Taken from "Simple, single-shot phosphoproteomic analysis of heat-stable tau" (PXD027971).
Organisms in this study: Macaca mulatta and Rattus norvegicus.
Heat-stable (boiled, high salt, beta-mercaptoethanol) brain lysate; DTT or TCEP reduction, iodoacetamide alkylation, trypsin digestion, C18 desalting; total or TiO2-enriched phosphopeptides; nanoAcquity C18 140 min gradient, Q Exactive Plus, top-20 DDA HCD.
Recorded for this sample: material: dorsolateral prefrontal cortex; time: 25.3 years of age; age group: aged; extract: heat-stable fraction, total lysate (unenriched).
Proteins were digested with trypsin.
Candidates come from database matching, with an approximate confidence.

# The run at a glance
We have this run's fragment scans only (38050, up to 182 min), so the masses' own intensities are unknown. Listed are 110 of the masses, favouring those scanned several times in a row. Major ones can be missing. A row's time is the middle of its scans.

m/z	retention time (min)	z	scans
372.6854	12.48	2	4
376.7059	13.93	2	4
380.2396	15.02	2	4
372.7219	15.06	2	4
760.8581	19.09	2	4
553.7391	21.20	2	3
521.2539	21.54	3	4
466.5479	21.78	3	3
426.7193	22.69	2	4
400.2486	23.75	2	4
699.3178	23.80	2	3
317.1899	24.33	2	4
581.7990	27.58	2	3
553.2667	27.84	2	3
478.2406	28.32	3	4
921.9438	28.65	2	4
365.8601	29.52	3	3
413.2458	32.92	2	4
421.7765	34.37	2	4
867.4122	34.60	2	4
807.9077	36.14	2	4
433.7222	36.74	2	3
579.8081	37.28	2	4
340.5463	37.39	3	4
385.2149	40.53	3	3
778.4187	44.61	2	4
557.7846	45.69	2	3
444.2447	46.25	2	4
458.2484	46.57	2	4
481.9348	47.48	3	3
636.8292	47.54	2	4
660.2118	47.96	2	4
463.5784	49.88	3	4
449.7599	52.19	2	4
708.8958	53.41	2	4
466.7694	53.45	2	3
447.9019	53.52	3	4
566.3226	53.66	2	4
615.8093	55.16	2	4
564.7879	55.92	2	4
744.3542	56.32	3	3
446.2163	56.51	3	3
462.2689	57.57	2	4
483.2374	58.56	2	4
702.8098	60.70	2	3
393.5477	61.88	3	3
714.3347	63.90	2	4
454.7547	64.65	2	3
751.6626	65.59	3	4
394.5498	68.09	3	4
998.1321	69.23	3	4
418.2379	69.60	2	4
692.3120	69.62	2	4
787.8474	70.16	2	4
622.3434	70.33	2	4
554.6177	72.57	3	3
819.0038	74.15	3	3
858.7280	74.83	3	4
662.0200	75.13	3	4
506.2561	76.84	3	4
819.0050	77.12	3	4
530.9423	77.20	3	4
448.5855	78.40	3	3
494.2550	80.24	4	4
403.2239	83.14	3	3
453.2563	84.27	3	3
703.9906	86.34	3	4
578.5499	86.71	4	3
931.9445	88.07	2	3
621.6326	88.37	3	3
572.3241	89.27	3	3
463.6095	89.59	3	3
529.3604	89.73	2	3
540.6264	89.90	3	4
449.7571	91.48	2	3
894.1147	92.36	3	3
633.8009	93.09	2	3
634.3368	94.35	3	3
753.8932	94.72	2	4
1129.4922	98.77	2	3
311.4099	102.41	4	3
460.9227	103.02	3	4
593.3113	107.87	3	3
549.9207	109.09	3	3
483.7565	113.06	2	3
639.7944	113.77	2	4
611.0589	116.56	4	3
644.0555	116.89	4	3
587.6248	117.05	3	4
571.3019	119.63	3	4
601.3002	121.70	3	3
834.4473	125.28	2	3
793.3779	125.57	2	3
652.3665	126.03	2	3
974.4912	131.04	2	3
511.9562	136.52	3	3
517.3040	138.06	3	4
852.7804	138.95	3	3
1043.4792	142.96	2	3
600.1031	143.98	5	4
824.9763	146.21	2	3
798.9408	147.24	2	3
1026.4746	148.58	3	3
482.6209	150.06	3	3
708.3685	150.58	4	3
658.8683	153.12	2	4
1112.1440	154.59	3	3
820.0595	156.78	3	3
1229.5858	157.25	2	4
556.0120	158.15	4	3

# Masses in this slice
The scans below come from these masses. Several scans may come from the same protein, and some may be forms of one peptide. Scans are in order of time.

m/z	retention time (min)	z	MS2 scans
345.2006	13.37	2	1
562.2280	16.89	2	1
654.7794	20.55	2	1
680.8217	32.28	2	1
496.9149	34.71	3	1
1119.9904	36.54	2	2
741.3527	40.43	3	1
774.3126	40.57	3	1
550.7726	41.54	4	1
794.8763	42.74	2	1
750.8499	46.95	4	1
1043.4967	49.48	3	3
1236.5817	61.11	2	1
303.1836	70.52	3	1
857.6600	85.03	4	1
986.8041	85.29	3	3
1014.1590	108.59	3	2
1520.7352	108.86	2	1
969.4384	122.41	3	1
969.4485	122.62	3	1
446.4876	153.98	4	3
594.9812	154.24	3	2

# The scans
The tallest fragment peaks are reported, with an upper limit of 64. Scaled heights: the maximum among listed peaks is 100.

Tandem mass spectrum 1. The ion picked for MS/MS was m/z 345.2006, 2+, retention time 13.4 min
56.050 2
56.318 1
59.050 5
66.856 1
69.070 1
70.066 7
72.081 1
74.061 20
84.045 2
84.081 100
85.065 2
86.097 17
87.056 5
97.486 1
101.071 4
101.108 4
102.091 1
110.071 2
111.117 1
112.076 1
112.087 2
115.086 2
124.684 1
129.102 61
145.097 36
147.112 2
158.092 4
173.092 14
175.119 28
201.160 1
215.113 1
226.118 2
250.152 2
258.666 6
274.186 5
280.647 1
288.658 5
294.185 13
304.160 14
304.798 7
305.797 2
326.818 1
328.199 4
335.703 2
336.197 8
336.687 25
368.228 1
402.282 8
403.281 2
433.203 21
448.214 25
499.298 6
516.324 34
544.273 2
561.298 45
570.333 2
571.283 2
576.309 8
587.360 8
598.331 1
Peak labels: no assignments
Candidate: none found

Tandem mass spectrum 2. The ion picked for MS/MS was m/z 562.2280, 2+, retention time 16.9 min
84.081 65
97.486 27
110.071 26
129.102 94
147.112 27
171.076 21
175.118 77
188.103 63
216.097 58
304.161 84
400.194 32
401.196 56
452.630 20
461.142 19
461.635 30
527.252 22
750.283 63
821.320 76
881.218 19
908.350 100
Peak labels:
175.118: y1
304.161: y2
750.283: y6
821.320: y7
908.350: y8
216.097: b2
188.103: a2
Candidate: NTSASDEDER (99%)

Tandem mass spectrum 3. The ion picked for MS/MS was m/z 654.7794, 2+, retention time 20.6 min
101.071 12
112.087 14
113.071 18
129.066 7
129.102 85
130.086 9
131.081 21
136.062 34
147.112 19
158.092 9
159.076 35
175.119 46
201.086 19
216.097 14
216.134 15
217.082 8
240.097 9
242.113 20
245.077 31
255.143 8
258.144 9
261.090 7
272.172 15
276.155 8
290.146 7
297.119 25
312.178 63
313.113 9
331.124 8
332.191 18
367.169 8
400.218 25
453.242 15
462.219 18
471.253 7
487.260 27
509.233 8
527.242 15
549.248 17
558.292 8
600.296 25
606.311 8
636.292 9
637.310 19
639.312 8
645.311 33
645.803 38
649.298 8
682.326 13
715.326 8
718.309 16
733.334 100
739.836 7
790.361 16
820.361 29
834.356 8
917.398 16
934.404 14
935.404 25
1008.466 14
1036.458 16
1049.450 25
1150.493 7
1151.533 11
Peak labels:
462.219: y4
549.248: y5
636.292: y6
733.334: y7
367.169: y7++
820.361: y8
934.404: y9
1049.450: y10
1150.493: y11
159.076: b2
245.077: y2-H2O
715.326: y7-H2O
917.398: y9-NH3
242.113: b3-H2O
131.081: a2
313.113: internal TDN-H2O
331.124: internal TDN
400.218: internal PSSK
471.253: internal PSSKA
600.296: internal PSSKAE
Candidate: ASTDNSPSSKAED (99%)

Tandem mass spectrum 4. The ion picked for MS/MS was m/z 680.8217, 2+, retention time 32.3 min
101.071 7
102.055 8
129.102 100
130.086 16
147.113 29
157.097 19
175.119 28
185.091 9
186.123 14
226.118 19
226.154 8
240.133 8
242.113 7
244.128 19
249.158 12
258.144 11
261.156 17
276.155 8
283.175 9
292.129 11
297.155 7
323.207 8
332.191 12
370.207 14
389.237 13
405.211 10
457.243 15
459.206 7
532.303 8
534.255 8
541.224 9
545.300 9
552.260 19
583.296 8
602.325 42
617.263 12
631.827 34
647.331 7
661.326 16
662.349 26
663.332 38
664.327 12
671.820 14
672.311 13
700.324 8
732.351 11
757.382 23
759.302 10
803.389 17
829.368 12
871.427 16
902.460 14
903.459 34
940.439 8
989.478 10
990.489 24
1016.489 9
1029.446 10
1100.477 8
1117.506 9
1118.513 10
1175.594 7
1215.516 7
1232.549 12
Peak labels:
147.113: y1
261.156: y2
332.191: y3
732.351: y7
803.389: y8
1117.506: y11
244.128: b2
700.324: b7
829.368: b8
1029.446: b10
1100.477: b11
129.102: y1-H2O
130.086: y1-NH3
1215.516: y12-NH3
226.118: b2-H2O
541.224: b5-NH3
671.820: parent-H2O++
672.311: parent-NH3++
101.071: immonium Q
102.055: immonium E
1118.513: y11 isotope
Candidate: KDDAQAAEAEANK (99%)

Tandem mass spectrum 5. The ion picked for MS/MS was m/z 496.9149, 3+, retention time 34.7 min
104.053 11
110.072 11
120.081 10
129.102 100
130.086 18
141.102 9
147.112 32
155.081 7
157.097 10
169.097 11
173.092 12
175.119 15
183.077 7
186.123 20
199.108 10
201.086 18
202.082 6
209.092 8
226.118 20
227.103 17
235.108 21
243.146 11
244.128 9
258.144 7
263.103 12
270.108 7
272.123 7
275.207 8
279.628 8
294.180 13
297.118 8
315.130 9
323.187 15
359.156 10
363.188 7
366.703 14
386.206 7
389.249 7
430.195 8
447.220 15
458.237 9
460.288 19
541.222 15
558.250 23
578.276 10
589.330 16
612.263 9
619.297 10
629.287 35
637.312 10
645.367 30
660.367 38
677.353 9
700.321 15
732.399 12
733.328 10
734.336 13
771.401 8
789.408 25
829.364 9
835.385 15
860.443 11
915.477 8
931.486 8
Against scan 4, this peptide measures about 128.09 Da heavier. Recurring here: that scan's b2, b7, b8 and y1. Shifted by that mass: scan 4's y2 to 389.249 (y3 here), y3 to 460.288 (y4 here), y7 to 860.443 (y8 here), y8 to 931.486 (y9 here).
Peak labels:
147.112: y1
275.207: y2
389.249: y3
460.288: y4
589.330: y5
660.367: y6
789.408: y7
860.443: y8
931.486: y9
244.128: b2
359.156: b3
430.195: b4
558.250: b5
279.628: b5++
629.287: b6
700.321: b7
829.364: b8
129.102: y1-H2O
130.086: y1-NH3
771.401: y7-H2O
386.206: y7-H2O++
226.118: b2-H2O
227.103: b2-NH3
541.222: b5-NH3
612.263: b6-NH3
173.092: internal AE-CO
183.077: internal AE-H2O
201.086: internal AE
243.146: internal NK
272.123: internal AAE
315.130: internal DAQ
Candidate: KDDAQAAEAEANKK (99%)

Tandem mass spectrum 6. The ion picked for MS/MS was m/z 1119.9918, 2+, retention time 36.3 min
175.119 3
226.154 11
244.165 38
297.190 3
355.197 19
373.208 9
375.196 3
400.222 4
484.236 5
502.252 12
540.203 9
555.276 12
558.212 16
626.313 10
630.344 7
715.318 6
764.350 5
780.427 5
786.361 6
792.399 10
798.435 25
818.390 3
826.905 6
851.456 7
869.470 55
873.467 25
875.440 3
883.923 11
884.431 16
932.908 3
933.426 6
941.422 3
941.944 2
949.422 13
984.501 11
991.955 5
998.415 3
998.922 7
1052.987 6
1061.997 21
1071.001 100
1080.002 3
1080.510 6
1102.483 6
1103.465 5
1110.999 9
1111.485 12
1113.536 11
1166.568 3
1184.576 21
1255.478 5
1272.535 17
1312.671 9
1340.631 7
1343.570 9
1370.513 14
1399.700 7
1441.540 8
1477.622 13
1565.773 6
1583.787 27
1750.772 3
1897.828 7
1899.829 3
Peak labels:
244.165: y2
373.208: y3
502.252: y4
630.344: y5
798.435: y7
869.470: y8
984.501: y9
1113.536: y10
1184.576: y11
1312.671: y12
1399.700: y13
1583.787: y15
792.399: y15++
1750.772: y16
932.908: y17++
1255.478: b12
1370.513: b13
1441.540: b14
998.415: b19++
226.154: y2-H2O
355.197: y3-H2O
484.236: y4-H2O
780.427: y7-H2O
851.456: y8-H2O
1166.568: y11-H2O
1565.773: y15-H2O
826.905: y16-H3PO4++
883.923: y17-H3PO4++
991.955: y19-H3PO4++
558.212: b6-H3PO4
1272.535: b13-H3PO4
1343.570: b14-H3PO4
1897.828: b19-H3PO4
949.422: b19-H3PO4++
1071.001: parent-H3PO4++
1111.485: parent-NH3++
297.190: internal PAK
555.276: internal PAKEE
884.431: y17-H3PO4++ isotope
Candidate: ASTDNS(ph)PSSKAEDAPAKEEPK (99%)

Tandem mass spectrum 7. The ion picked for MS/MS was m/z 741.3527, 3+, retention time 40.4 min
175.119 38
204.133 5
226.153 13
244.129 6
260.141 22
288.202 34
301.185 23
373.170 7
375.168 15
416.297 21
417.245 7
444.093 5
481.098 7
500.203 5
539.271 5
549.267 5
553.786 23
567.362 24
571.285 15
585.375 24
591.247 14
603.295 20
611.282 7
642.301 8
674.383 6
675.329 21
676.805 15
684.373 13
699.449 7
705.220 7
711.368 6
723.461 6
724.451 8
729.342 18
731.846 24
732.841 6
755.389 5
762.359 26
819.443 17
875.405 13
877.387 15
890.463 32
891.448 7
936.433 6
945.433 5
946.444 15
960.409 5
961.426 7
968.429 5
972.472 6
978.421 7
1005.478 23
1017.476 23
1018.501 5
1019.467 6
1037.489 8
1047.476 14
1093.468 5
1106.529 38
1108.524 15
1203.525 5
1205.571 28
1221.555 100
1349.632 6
Peak labels:
204.133: y2
301.185: y3
936.433: y9
1037.489: y10
1108.524: y11
1205.571: y12
603.295: y12++
1047.476: y22++
875.405: b9
946.444: b10
1017.476: b11
961.426: b20++
1019.467: y10-H2O
945.433: y20-H2O++
729.342: b8-NH3
373.170: internal ATEA
Candidate: KGEGTTATEAAPATGSKPDEPGK plus a sodium ion in place of a proton (+21.982 Da), site not determined (40%)

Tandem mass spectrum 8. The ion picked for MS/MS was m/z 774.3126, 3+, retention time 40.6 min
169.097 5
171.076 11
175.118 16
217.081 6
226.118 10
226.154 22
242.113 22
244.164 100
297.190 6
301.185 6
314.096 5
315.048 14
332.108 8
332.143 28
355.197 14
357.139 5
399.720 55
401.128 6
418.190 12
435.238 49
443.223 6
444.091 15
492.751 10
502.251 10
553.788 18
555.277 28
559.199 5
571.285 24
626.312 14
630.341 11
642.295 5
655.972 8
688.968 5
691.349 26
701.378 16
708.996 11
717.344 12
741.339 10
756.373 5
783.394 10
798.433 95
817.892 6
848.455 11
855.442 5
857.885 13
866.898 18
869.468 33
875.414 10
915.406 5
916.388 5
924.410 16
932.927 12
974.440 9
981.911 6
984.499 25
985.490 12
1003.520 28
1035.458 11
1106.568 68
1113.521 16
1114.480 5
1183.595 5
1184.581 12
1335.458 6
Peak labels:
244.164: y2
502.251: y4
630.341: y5
701.378: y6
798.433: y7
399.720: y7++
869.468: y8
435.238: y8++
984.499: y9
492.751: y9++
1113.521: y10
1184.581: y11
1335.458: b12
226.154: y2-H2O
355.197: y3-H2O
691.349: y13-H3PO4++
783.394: y15-H3PO4++
866.898: y16-H3PO4++
242.113: b3-H2O
357.139: b4-H2O
169.097: internal AP
217.081: internal TD
297.190: internal PAK
555.277: internal PAKEE
Candidate: ASTDNS(ph)PSS(ph)KAEDAPAKEEPK picked at isotope +2 (40%); alternatively AS(ph)TDN(deam)SPS(ph)SKAEDAPAKEEPK picked at isotope +1 (30%); alternatively ASTDNSPS(ph)S(ph)KAEDAPAKEEPK picked at isotope +2 (5%)

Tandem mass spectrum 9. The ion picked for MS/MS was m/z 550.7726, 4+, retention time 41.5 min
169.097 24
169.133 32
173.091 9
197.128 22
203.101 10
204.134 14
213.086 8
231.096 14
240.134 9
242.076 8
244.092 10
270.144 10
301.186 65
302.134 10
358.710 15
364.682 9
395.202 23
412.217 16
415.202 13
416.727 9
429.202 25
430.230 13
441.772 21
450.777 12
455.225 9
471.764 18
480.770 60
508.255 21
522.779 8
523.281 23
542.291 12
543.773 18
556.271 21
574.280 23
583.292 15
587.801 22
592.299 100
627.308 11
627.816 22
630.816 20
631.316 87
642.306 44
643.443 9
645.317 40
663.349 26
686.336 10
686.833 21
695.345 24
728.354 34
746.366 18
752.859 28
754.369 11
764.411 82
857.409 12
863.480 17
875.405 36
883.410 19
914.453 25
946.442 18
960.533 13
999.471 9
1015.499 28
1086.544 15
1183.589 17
Peak labels:
204.134: y2
301.186: y3
430.230: y4
642.306: y6
914.453: y9
1015.499: y10
508.255: y10++
1086.544: y11
543.773: y11++
1183.589: y12
592.299: y12++
395.202: y12+++
627.816: y13++
574.280: b6
645.317: b7
746.366: b8
875.405: b9
946.442: b10
412.217: y4-H2O
583.292: y12-H2O++
169.097: b2-NH3
455.225: b5-H2O
556.271: b6-H2O
627.308: b7-H2O
728.354: b8-H2O
364.682: b8-H2O++
429.202: b9-H2O++
999.471: b11-H2O
173.091: internal TA
203.101: internal TT
213.086: internal PD
231.096: internal TE
240.134: internal AAP
244.092: internal GEG
270.144: internal PAT
302.134: internal ATE
542.291: internal PATGSK
Candidate: KGEGTTATEAAPATGSKPDEPGK (99%)

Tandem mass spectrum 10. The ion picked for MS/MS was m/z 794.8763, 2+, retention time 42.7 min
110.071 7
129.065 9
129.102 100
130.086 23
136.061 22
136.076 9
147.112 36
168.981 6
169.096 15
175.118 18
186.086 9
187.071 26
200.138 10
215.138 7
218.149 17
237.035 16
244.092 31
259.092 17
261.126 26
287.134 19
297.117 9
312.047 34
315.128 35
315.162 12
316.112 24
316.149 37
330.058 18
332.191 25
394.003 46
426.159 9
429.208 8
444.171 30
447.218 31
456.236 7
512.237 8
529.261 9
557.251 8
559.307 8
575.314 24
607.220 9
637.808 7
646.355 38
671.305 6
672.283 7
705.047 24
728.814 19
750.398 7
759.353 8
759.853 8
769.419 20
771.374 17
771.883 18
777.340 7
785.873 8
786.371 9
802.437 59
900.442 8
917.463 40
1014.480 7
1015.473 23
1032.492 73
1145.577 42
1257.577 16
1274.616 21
Peak labels:
147.112: y1
218.149: y2
332.191: y3
447.218: y4
575.314: y5
646.355: y6
802.437: y8
917.463: y9
1032.492: y10
1145.577: y11
1274.616: y12
637.808: y12++
759.353: y15++
129.065: b2
186.086: b3
315.128: b4
444.171: b5
557.251: b6
672.283: b7
129.102: y1-H2O
130.086: y1-NH3
200.138: y2-H2O
315.162: y3-NH3
429.208: y4-H2O
900.442: y9-NH3
1014.480: y10-H2O
1015.473: y10-NH3
297.117: b4-H2O
426.159: b5-H2O
287.134: a4
529.261: a6
785.873: parent-H2O++
187.071: internal GE
244.092: internal GGE
259.092: internal EE
316.112: internal GEE
759.853: y15++ isotope
786.371: parent-H2O++ isotope
Candidate: AGGEELDDGVAKDNAK (99%)

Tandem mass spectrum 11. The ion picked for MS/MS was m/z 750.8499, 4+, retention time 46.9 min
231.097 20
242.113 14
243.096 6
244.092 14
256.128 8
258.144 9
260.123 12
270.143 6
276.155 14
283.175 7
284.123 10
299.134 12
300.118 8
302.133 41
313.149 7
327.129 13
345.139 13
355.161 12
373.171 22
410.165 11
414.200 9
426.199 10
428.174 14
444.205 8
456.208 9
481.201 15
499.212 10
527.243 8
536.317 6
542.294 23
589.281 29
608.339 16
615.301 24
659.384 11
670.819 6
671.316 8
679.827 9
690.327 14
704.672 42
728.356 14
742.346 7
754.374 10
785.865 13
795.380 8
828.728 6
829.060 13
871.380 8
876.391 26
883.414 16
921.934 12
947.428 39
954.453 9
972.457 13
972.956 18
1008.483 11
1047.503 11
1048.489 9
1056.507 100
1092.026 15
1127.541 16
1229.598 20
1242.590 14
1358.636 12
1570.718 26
Peak labels:
276.155: y2
589.281: y5
690.327: y6
876.391: y8
947.428: y9
1229.598: y12
615.301: y12++
1358.636: y13
679.827: y13++
1570.718: y15
785.865: y15++
921.934: y18++
972.457: y19++
1056.507: y21++
704.672: y21+++
1092.026: y22++
728.356: y22+++
1127.541: y23++
1242.590: y25++
828.728: y25+++
244.092: b3
345.139: b4
258.144: y2-H2O
670.819: y13-H2O++
671.316: y13-NH3++
1047.503: y21-H2O++
327.129: b4-H2O
428.174: b5-H2O
499.212: b6-H2O
871.380: b10-H2O
231.097: internal TE
242.113: internal GTT-H2O
260.123: internal GTT
270.143: internal PAT
283.175: internal PGK
284.123: internal EPG
302.133: internal ATE
373.171: internal ATEA
414.200: internal PATGS
542.294: internal PATGSK
829.060: y25+++ isotope
972.956: y19++ isotope
Candidate: GEGTTATEAAPATGSKPDEPGKAGETPSEEK (99%)

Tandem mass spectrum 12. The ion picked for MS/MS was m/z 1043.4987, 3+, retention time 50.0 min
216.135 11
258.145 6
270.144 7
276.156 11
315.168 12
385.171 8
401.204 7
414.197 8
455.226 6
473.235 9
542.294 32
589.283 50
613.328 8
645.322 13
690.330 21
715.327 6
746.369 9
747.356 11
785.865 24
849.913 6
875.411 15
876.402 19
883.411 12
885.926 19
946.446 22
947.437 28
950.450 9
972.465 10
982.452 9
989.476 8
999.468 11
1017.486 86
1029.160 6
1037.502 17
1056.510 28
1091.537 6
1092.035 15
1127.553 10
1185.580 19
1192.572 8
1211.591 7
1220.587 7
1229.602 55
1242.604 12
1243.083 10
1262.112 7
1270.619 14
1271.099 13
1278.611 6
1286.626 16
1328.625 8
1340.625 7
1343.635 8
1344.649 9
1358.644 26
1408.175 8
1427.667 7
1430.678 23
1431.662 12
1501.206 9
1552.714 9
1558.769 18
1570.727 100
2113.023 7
Compared with scan 11, this peptide measures about 128.10 Da heavier. Recurring here: that scan's y13, y15, y15++, y19++, y21++, y22++, y23++ and y25++. Shifted by that mass: that scan's b4 to 473.235 (b5 here).
Peak labels:
276.156: y2
589.283: y5
690.330: y6
876.402: y8
947.437: y9
1229.602: y12
1358.644: y13
1570.727: y15
785.865: y15++
849.913: y16++
972.465: y19++
1056.510: y21++
1092.035: y22++
1127.553: y23++
1242.604: y25++
1328.625: y27++
315.168: b3
473.235: b5
645.322: b7
746.369: b8
875.411: b9
946.446: b10
1017.486: b11
1185.580: b13
1286.626: b14
1343.635: b15
1430.678: b16
1558.769: b17
885.926: b19++
950.450: b20++
1091.537: b23++
1270.619: b27++
258.145: y2-H2O
1211.591: y12-H2O
1340.625: y13-H2O
1552.714: y15-H2O
455.226: b5-H2O
999.468: b11-H2O
1037.502: parent-H2O+++
216.135: internal SK
270.144: internal PAT
385.171: internal GETP
414.197: internal PATGS
542.294: internal PATGSK
1344.649: b15 isotope
Candidate: KGEGTTATEAAPATGSKPDEPGKAGETPSEEK (99%)

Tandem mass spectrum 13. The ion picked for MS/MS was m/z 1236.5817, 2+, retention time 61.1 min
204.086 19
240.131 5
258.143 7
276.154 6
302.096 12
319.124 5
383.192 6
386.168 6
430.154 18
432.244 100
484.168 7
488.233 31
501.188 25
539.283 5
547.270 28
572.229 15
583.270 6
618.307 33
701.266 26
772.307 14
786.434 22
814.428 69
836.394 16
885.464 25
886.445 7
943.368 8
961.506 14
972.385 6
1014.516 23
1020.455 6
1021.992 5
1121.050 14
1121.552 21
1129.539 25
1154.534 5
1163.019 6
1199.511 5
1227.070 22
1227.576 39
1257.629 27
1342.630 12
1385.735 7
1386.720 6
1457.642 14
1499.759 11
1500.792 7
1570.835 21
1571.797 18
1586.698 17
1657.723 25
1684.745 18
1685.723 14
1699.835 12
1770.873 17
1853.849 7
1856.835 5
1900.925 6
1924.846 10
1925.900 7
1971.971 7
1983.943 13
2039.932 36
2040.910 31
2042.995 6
Peak labels:
276.154: y2
432.244: y4
547.270: y5
618.307: y6
814.428: y8
885.464: y9
1014.516: y10
1129.539: y11
1257.629: y12
1385.735: y13
1499.759: y14
1699.835: y16
1770.873: y17
1121.050: y22++
302.096: b3
430.154: b4
501.188: b5
572.229: b6
701.266: b7
772.307: b8
972.385: b10
1342.630: b13
1457.642: b14
1586.698: b15
1657.723: b16
1853.849: b18
2039.932: b20
1020.455: b20++
1163.019: b23++
258.143: y2-H2O
484.168: b5-NH3
1227.070: parent-H2O++
1227.576: parent-NH3++
383.192: internal PVAD
386.168: internal DAQA
539.283: internal PVADGV
1121.552: y22++ isotope
Candidate: DDAQAAEAEANKKDEAPVADGVEK picked at isotope +1 (99%)

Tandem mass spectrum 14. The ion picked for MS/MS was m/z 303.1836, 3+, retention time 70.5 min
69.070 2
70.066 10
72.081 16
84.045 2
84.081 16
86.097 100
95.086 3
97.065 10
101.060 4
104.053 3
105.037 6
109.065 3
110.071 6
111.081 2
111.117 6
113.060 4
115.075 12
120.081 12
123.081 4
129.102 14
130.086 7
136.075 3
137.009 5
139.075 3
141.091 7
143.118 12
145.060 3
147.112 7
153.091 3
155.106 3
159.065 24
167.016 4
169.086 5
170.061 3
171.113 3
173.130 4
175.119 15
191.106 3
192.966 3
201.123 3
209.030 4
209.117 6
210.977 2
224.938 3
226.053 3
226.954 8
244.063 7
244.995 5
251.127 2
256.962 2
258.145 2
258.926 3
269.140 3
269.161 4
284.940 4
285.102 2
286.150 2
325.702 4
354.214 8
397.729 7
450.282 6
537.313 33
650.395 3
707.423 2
Peak labels:
175.119: y1
450.282: y3
537.313: y4
269.161: y4++
650.395: y5
325.702: y5++
707.423: y6
354.214: y6++
397.729: y7++
201.123: b2
258.145: b3
173.130: a2
143.118: internal GL-CO
145.060: internal SG
171.113: internal GL
84.081: immonium K-NH3
86.097: immonium L/I
120.081: immonium F
Candidate: LSGLSFKR (99%)

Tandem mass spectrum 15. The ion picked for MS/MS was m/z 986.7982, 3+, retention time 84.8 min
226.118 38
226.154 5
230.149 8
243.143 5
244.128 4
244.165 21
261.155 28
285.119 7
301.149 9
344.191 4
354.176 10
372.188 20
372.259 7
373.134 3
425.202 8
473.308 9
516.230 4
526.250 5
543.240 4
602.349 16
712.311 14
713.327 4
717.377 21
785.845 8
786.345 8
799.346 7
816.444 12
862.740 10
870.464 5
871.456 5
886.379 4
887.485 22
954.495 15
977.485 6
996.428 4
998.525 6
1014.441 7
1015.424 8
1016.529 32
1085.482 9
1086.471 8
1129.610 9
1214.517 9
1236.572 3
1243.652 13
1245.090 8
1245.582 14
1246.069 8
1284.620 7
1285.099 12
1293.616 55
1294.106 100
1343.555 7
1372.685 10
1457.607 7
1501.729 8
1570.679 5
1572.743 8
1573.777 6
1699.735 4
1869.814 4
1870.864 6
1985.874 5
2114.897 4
Peak labels:
244.165: y2
372.259: y3
473.308: y4
602.349: y5
717.377: y6
816.444: y7
887.485: y8
1016.529: y9
1129.610: y10
1243.652: y11
1372.685: y12
1501.729: y13
1245.090: y23++
1293.616: y24++
244.128: b3
372.188: b4
226.154: y2-H2O
870.464: y8-NH3
998.525: y9-H2O
1236.572: y23-NH3++
1284.620: y24-H2O++
1285.099: y24-NH3++
226.118: b3-H2O
354.176: b4-H2O
344.191: a4
230.149: internal TK
301.149: internal TAQ
373.134: internal EEN
425.202: internal PPTE
526.250: internal PPTET
1245.582: y23++ isotope
Candidate: ATAQPPTETGESSQAEENIEAVDETKPK picked at isotope +1 (75%); alternatively ATAQPPTETGESSQ(deam)AEENIEAVDETKPK (10%)
Deamidation and a 13C precursor both add about 1 Da.

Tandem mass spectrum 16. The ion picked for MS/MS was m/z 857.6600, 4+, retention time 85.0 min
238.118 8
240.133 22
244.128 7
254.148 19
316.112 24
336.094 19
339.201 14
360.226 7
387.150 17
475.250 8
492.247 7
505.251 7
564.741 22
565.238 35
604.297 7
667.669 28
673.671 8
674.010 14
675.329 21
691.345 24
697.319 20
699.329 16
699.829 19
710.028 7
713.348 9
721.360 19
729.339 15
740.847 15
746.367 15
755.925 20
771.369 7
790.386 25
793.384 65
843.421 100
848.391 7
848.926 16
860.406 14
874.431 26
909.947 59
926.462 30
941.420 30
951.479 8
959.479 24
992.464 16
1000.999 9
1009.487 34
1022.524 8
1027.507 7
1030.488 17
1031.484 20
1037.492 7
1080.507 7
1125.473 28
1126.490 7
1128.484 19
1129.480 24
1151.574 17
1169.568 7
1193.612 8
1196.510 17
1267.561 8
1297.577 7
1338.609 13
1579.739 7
Peak labels:
360.226: y4
475.250: y5
604.297: y6
675.329: y7
746.367: y8
843.421: y9
1125.473: y11
1196.510: y12
1267.561: y13
1338.609: y14
316.112: b3
387.150: b4
941.420: b9
740.847: b14++
1579.739: b15
790.386: b15++
874.431: b17++
909.947: b18++
959.479: b19++
673.671: b20+++
729.339: y8-NH3
926.462: y10-H3PO4
1027.507: y11-H3PO4
1169.568: y13-H3PO4
1000.999: b20-H2O++
1193.612: b25-H2O++
240.133: internal APA
244.128: internal TAA
339.201: internal VPAA
674.010: b20+++ isotope
Candidate: AEDAPAKEEPKQADVPAAVTAAAATT(ph)PAAEDAAAK (90%); alternatively AEDAPAKEEPKQADVPAAVTAAAAT(ph)TPAAEDAAAK (5%)
Positional isomers that this scan does not fully resolve.

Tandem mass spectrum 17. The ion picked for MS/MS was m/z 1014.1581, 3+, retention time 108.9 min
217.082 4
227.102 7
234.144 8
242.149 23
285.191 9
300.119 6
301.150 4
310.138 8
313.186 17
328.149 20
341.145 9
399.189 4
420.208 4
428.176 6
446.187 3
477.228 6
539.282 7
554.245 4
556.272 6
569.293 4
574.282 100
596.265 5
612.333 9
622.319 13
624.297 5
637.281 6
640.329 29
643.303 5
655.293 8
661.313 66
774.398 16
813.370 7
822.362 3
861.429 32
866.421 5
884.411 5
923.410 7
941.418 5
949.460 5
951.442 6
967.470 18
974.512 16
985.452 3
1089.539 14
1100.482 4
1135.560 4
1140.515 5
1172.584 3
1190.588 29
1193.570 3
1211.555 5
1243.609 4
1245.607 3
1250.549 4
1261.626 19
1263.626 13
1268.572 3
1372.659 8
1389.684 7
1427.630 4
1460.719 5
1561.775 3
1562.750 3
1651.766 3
Peak labels:
234.144: y2
420.208: y4
477.228: y5
574.282: y6
661.313: y7
774.398: y8
861.429: y9
974.512: y10
1089.539: y11
1190.588: y12
1261.626: y13
1389.684: y14
1460.719: y15
1561.775: y16
242.149: b3
313.186: b4
539.282: b6
640.329: b7
866.421: b9
967.470: b10
1135.560: b12
1263.626: b14
1651.766: b18
556.272: y6-H2O
643.303: y7-H2O
1172.584: y12-H2O
1243.609: y13-H2O
1372.659: y14-NH3
622.319: b7-H2O
949.460: b10-H2O
1245.607: b14-H2O
285.191: a4
612.333: a7
217.082: internal SE
227.102: internal PE
301.150: internal TAQ
310.138: internal PET-H2O
328.149: internal PET
341.145: internal PGGE
399.189: internal APET
428.176: internal PGGES
554.245: internal PETPE
655.293: internal PETPET
Candidate: AGLAPETPETPAGASETAQATDLSLSPGGESK (99%)

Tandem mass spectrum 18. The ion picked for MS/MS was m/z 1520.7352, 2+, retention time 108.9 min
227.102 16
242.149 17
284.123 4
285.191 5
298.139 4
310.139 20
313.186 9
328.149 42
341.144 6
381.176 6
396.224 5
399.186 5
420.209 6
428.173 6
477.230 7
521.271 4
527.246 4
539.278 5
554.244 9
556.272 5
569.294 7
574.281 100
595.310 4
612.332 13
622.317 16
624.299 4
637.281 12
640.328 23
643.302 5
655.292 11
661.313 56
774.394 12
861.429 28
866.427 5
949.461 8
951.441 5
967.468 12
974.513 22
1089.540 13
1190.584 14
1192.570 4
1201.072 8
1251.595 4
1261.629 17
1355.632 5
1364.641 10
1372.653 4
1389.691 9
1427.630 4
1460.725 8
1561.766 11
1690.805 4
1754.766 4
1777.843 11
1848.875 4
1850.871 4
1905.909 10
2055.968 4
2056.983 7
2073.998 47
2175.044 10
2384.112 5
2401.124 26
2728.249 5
The same neutral mass as scan 17, in a different charge state and at about the same time. Shared peaks include that scan's y9, y10, y11, y12, y13, y14, y15 and y16.
Peak labels:
420.209: y4
477.230: y5
574.281: y6
661.313: y7
774.394: y8
861.429: y9
974.513: y10
1089.540: y11
1190.584: y12
1261.629: y13
1389.691: y14
1460.725: y15
1561.766: y16
1690.805: y17
1777.843: y18
1848.875: y19
1905.909: y20
2073.998: y22
2175.044: y23
2401.124: y25
1201.072: y25++
1251.595: y26++
2728.249: y28
1364.641: y28++
242.149: b3
313.186: b4
539.278: b6
640.328: b7
866.427: b9
967.468: b10
1192.570: b13
1850.871: b20
556.272: y6-H2O
643.302: y7-H2O
1372.653: y14-NH3
2055.968: y22-H2O
2056.983: y22-NH3
2384.112: y25-NH3
1355.632: y28-H2O++
521.271: b6-H2O
622.317: b7-H2O
949.461: b10-H2O
285.191: a4
612.332: a7
227.102: internal PE
298.139: internal APE
310.139: internal PET-H2O
328.149: internal PET
341.144: internal PGGE
399.186: internal APET
554.244: internal PETPE
655.292: internal PETPET
Candidate: AGLAPETPETPAGASETAQATDLSLSPGGESK (99%)

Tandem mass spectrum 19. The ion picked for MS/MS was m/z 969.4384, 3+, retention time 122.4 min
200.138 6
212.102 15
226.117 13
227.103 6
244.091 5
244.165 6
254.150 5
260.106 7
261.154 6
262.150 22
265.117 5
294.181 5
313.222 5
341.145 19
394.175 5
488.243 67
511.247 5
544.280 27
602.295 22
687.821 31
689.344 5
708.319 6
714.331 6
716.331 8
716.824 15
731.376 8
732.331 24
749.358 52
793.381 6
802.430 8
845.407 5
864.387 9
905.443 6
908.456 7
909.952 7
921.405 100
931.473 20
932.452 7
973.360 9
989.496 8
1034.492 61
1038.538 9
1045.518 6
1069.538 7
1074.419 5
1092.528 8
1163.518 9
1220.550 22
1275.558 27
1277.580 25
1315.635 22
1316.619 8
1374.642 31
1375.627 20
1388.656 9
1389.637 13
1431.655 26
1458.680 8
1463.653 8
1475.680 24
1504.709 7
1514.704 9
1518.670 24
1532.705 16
Peak labels:
262.150: y2
488.243: y4
602.295: y5
749.358: y6
864.387: y7
921.405: y8
1034.492: y9
1163.518: y10
1220.550: y11
1277.580: y12
1374.642: y13
687.821: y13++
1431.655: y14
716.331: y14++
1518.670: y15
1389.637: y27++
200.138: b2
313.222: b3
689.344: b7
802.430: b8
931.473: b9
1045.518: b10
1275.558: b12
1388.656: b13
1475.680: b14
1532.705: b15
732.331: y6-NH3
1458.680: b14-NH3
1514.704: b15-H2O
1504.709: a15
212.102: internal NP
227.103: internal PE
244.091: internal EN
341.145: internal NPE
511.247: internal PGGELG
Candidate: KALDSSSLENDDLSGPGGELGDFNPESR (90%)

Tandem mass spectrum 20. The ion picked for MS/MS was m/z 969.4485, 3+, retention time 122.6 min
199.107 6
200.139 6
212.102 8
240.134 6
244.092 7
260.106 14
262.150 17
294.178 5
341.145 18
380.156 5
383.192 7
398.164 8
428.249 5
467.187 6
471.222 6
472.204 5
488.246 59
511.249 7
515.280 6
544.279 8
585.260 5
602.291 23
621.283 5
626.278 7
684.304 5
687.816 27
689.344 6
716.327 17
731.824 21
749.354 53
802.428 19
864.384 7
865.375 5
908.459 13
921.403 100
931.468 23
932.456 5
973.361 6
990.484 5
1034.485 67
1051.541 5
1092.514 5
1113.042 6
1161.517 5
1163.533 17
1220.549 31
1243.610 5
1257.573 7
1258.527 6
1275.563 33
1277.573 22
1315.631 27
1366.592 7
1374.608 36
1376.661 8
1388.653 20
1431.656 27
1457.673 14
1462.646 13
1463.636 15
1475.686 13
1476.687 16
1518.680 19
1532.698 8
The same precursor as scan 19 and at about the same time. Shared peaks include scan 19's y9, y10, y11, y12, y13++, y14, y14++ and y15.
Peak labels:
262.150: y2
488.246: y4
602.291: y5
749.354: y6
864.384: y7
921.403: y8
1034.485: y9
1163.533: y10
1220.549: y11
1277.573: y12
1374.608: y13
687.816: y13++
1431.656: y14
716.327: y14++
1518.680: y15
200.139: b2
428.249: b4
515.280: b5
689.344: b7
802.428: b8
931.468: b9
1275.563: b12
1388.653: b13
1475.686: b14
1532.698: b15
1366.592: b27++
471.222: y4-NH3
585.260: y5-NH3
865.375: y17-NH3++
1257.573: b12-H2O
1258.527: b12-NH3
1457.673: b14-H2O
212.102: internal NP
244.092: internal EN
341.145: internal NPE
472.204: internal LEND
511.249: internal PGGELG
1476.687: b14 isotope
Candidate: KALDSSSLENDDLSGPGGELGDFNPESR (99%)

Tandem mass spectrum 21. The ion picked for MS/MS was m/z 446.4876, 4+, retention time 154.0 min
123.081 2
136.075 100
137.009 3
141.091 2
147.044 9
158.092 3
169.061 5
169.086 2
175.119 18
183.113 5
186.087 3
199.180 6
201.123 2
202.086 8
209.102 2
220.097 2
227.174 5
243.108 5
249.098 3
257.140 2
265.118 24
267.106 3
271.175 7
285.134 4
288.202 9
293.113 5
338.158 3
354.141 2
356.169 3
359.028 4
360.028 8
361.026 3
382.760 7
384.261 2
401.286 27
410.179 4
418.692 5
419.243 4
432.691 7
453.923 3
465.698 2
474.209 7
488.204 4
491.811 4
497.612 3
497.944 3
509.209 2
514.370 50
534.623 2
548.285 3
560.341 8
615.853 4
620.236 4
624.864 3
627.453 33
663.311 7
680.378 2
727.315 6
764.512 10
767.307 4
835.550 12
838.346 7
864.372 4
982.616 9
Peak labels:
175.119: y1
288.202: y2
401.286: y3
514.370: y4
627.453: y5
764.512: y6
382.760: y6++
835.550: y7
982.616: y8
491.811: y8++
560.341: y9++
624.864: y10++
497.612: y13+++
293.113: b2
158.092: y1-NH3
271.175: y2-NH3
384.261: y3-NH3
615.853: y10-H2O++
680.378: y11-NH3++
265.118: a2
186.087: internal GQ
199.180: internal LL-CO
209.102: internal AH
227.174: internal LL
243.108: internal GGQ
249.098: internal EH-H2O
257.140: internal HF-CO
267.106: internal EH
285.134: internal HF
356.169: internal HFA
136.075: immonium Y
497.944: y13+++ isotope
Candidate: YEGGQEHFAHLLILR (99%)

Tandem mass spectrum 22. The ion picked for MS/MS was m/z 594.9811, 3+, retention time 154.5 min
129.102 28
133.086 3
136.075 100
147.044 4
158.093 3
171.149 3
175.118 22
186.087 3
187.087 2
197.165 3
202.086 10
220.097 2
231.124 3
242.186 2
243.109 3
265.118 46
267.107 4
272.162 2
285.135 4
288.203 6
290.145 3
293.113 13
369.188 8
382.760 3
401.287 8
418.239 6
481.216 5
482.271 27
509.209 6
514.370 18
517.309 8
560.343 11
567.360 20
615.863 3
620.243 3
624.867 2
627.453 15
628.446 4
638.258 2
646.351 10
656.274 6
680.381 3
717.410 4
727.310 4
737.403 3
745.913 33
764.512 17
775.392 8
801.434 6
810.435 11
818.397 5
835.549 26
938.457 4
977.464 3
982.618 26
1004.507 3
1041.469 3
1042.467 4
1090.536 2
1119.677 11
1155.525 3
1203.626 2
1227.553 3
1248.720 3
The same neutral mass as scan 21, in a different charge state. The peaks in common include scan 21's y4, y5, y6, y6++, y7, y8, y9++ and y10++.
Peak labels:
175.118: y1
288.203: y2
401.287: y3
514.370: y4
627.453: y5
764.512: y6
382.760: y6++
835.549: y7
982.618: y8
1119.677: y9
560.343: y9++
1248.720: y10
624.867: y10++
717.410: y12++
745.913: y13++
810.435: y14++
293.113: b2
158.093: y1-NH3
615.863: y10-H2O++
680.381: y11-NH3++
737.403: y13-NH3++
801.434: y14-H2O++
265.118: a2
186.087: internal GQ
243.109: internal GGQ
267.107: internal EH
285.135: internal HF
136.075: immonium Y
Candidate: YEGGQEHFAHLLILR (99%)

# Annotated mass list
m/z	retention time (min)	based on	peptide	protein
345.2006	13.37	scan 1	not assigned	-
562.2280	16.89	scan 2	NTSASDEDER	LRRFIP1
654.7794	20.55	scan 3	ASTDNSPSSKAED	Neuromodulin (G7MKD0)
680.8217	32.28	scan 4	KDDAQAAEAEANK	Neuromodulin (G7MKD0)
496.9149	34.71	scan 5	KDDAQAAEAEANKK	Neuromodulin (G7MKD0)
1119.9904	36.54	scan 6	ASTDNS(ph)PSSKAEDAPAKEEPK	Neuromodulin (G7MKD0)
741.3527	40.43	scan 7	KGEGTTATEAAPATGSKPDEPGK, carrying a sodium ion in place of a proton (+21.982 Da) at an undetermined site (only a guess)	Neuromodulin (G7MKD0), if the peptide is right
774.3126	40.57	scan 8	ASTDNS(ph)PSS(ph)KAEDAPAKEEPK picked at isotope +2 (only a guess)	Neuromodulin (G7MKD0), if the peptide is right
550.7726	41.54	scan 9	KGEGTTATEAAPATGSKPDEPGK	Neuromodulin (G7MKD0)
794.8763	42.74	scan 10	AGGEELDDGVAKDNAK	LRRFIP1
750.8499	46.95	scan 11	GEGTTATEAAPATGSKPDEPGKAGETPSEEK	Neuromodulin (G7MKD0)
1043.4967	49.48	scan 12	KGEGTTATEAAPATGSKPDEPGKAGETPSEEK	Neuromodulin (G7MKD0)
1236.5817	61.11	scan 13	DDAQAAEAEANKKDEAPVADGVEK picked at isotope +1	Neuromodulin (G7MKD0)
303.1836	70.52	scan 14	LSGLSFKR	MARCKSL1
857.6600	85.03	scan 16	AEDAPAKEEPKQADVPAAVTAAAATT(ph)PAAEDAAAK (site uncertain)	Neuromodulin (G7MKD0)
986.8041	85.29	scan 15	ATAQPPTETGESSQAEENIEAVDETKPK picked at isotope +1 (uncertain)	Neuromodulin (G7MKD0)
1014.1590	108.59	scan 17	AGLAPETPETPAGASETAQATDLSLSPGGESK	PRRT2
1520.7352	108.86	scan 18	AGLAPETPETPAGASETAQATDLSLSPGGESK	PRRT2
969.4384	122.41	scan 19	KALDSSSLENDDLSGPGGELGDFNPESR	a variant or close relative of LRRFIP1
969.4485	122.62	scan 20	KALDSSSLENDDLSGPGGELGDFNPESR	a variant or close relative of LRRFIP1
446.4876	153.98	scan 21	YEGGQEHFAHLLILR	ORM1
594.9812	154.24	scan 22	YEGGQEHFAHLLILR	ORM1

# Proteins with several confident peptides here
- Scans 2, 10, 19 and 20: 3 peptides of LRR binding FLII interacting protein 1 (LRRFIP1, A0A5F8A9S6) or of its close relatives.
- Scans 3, 4, 5, 6, 9, 11, 12, 13, 15 and 16: 10 peptides of Neuromodulin (EGK_11312, G7MKD0). These scans cover residues 93-149 and 183-255 of its 275 residues. Scans 7 and 8 may belong here too.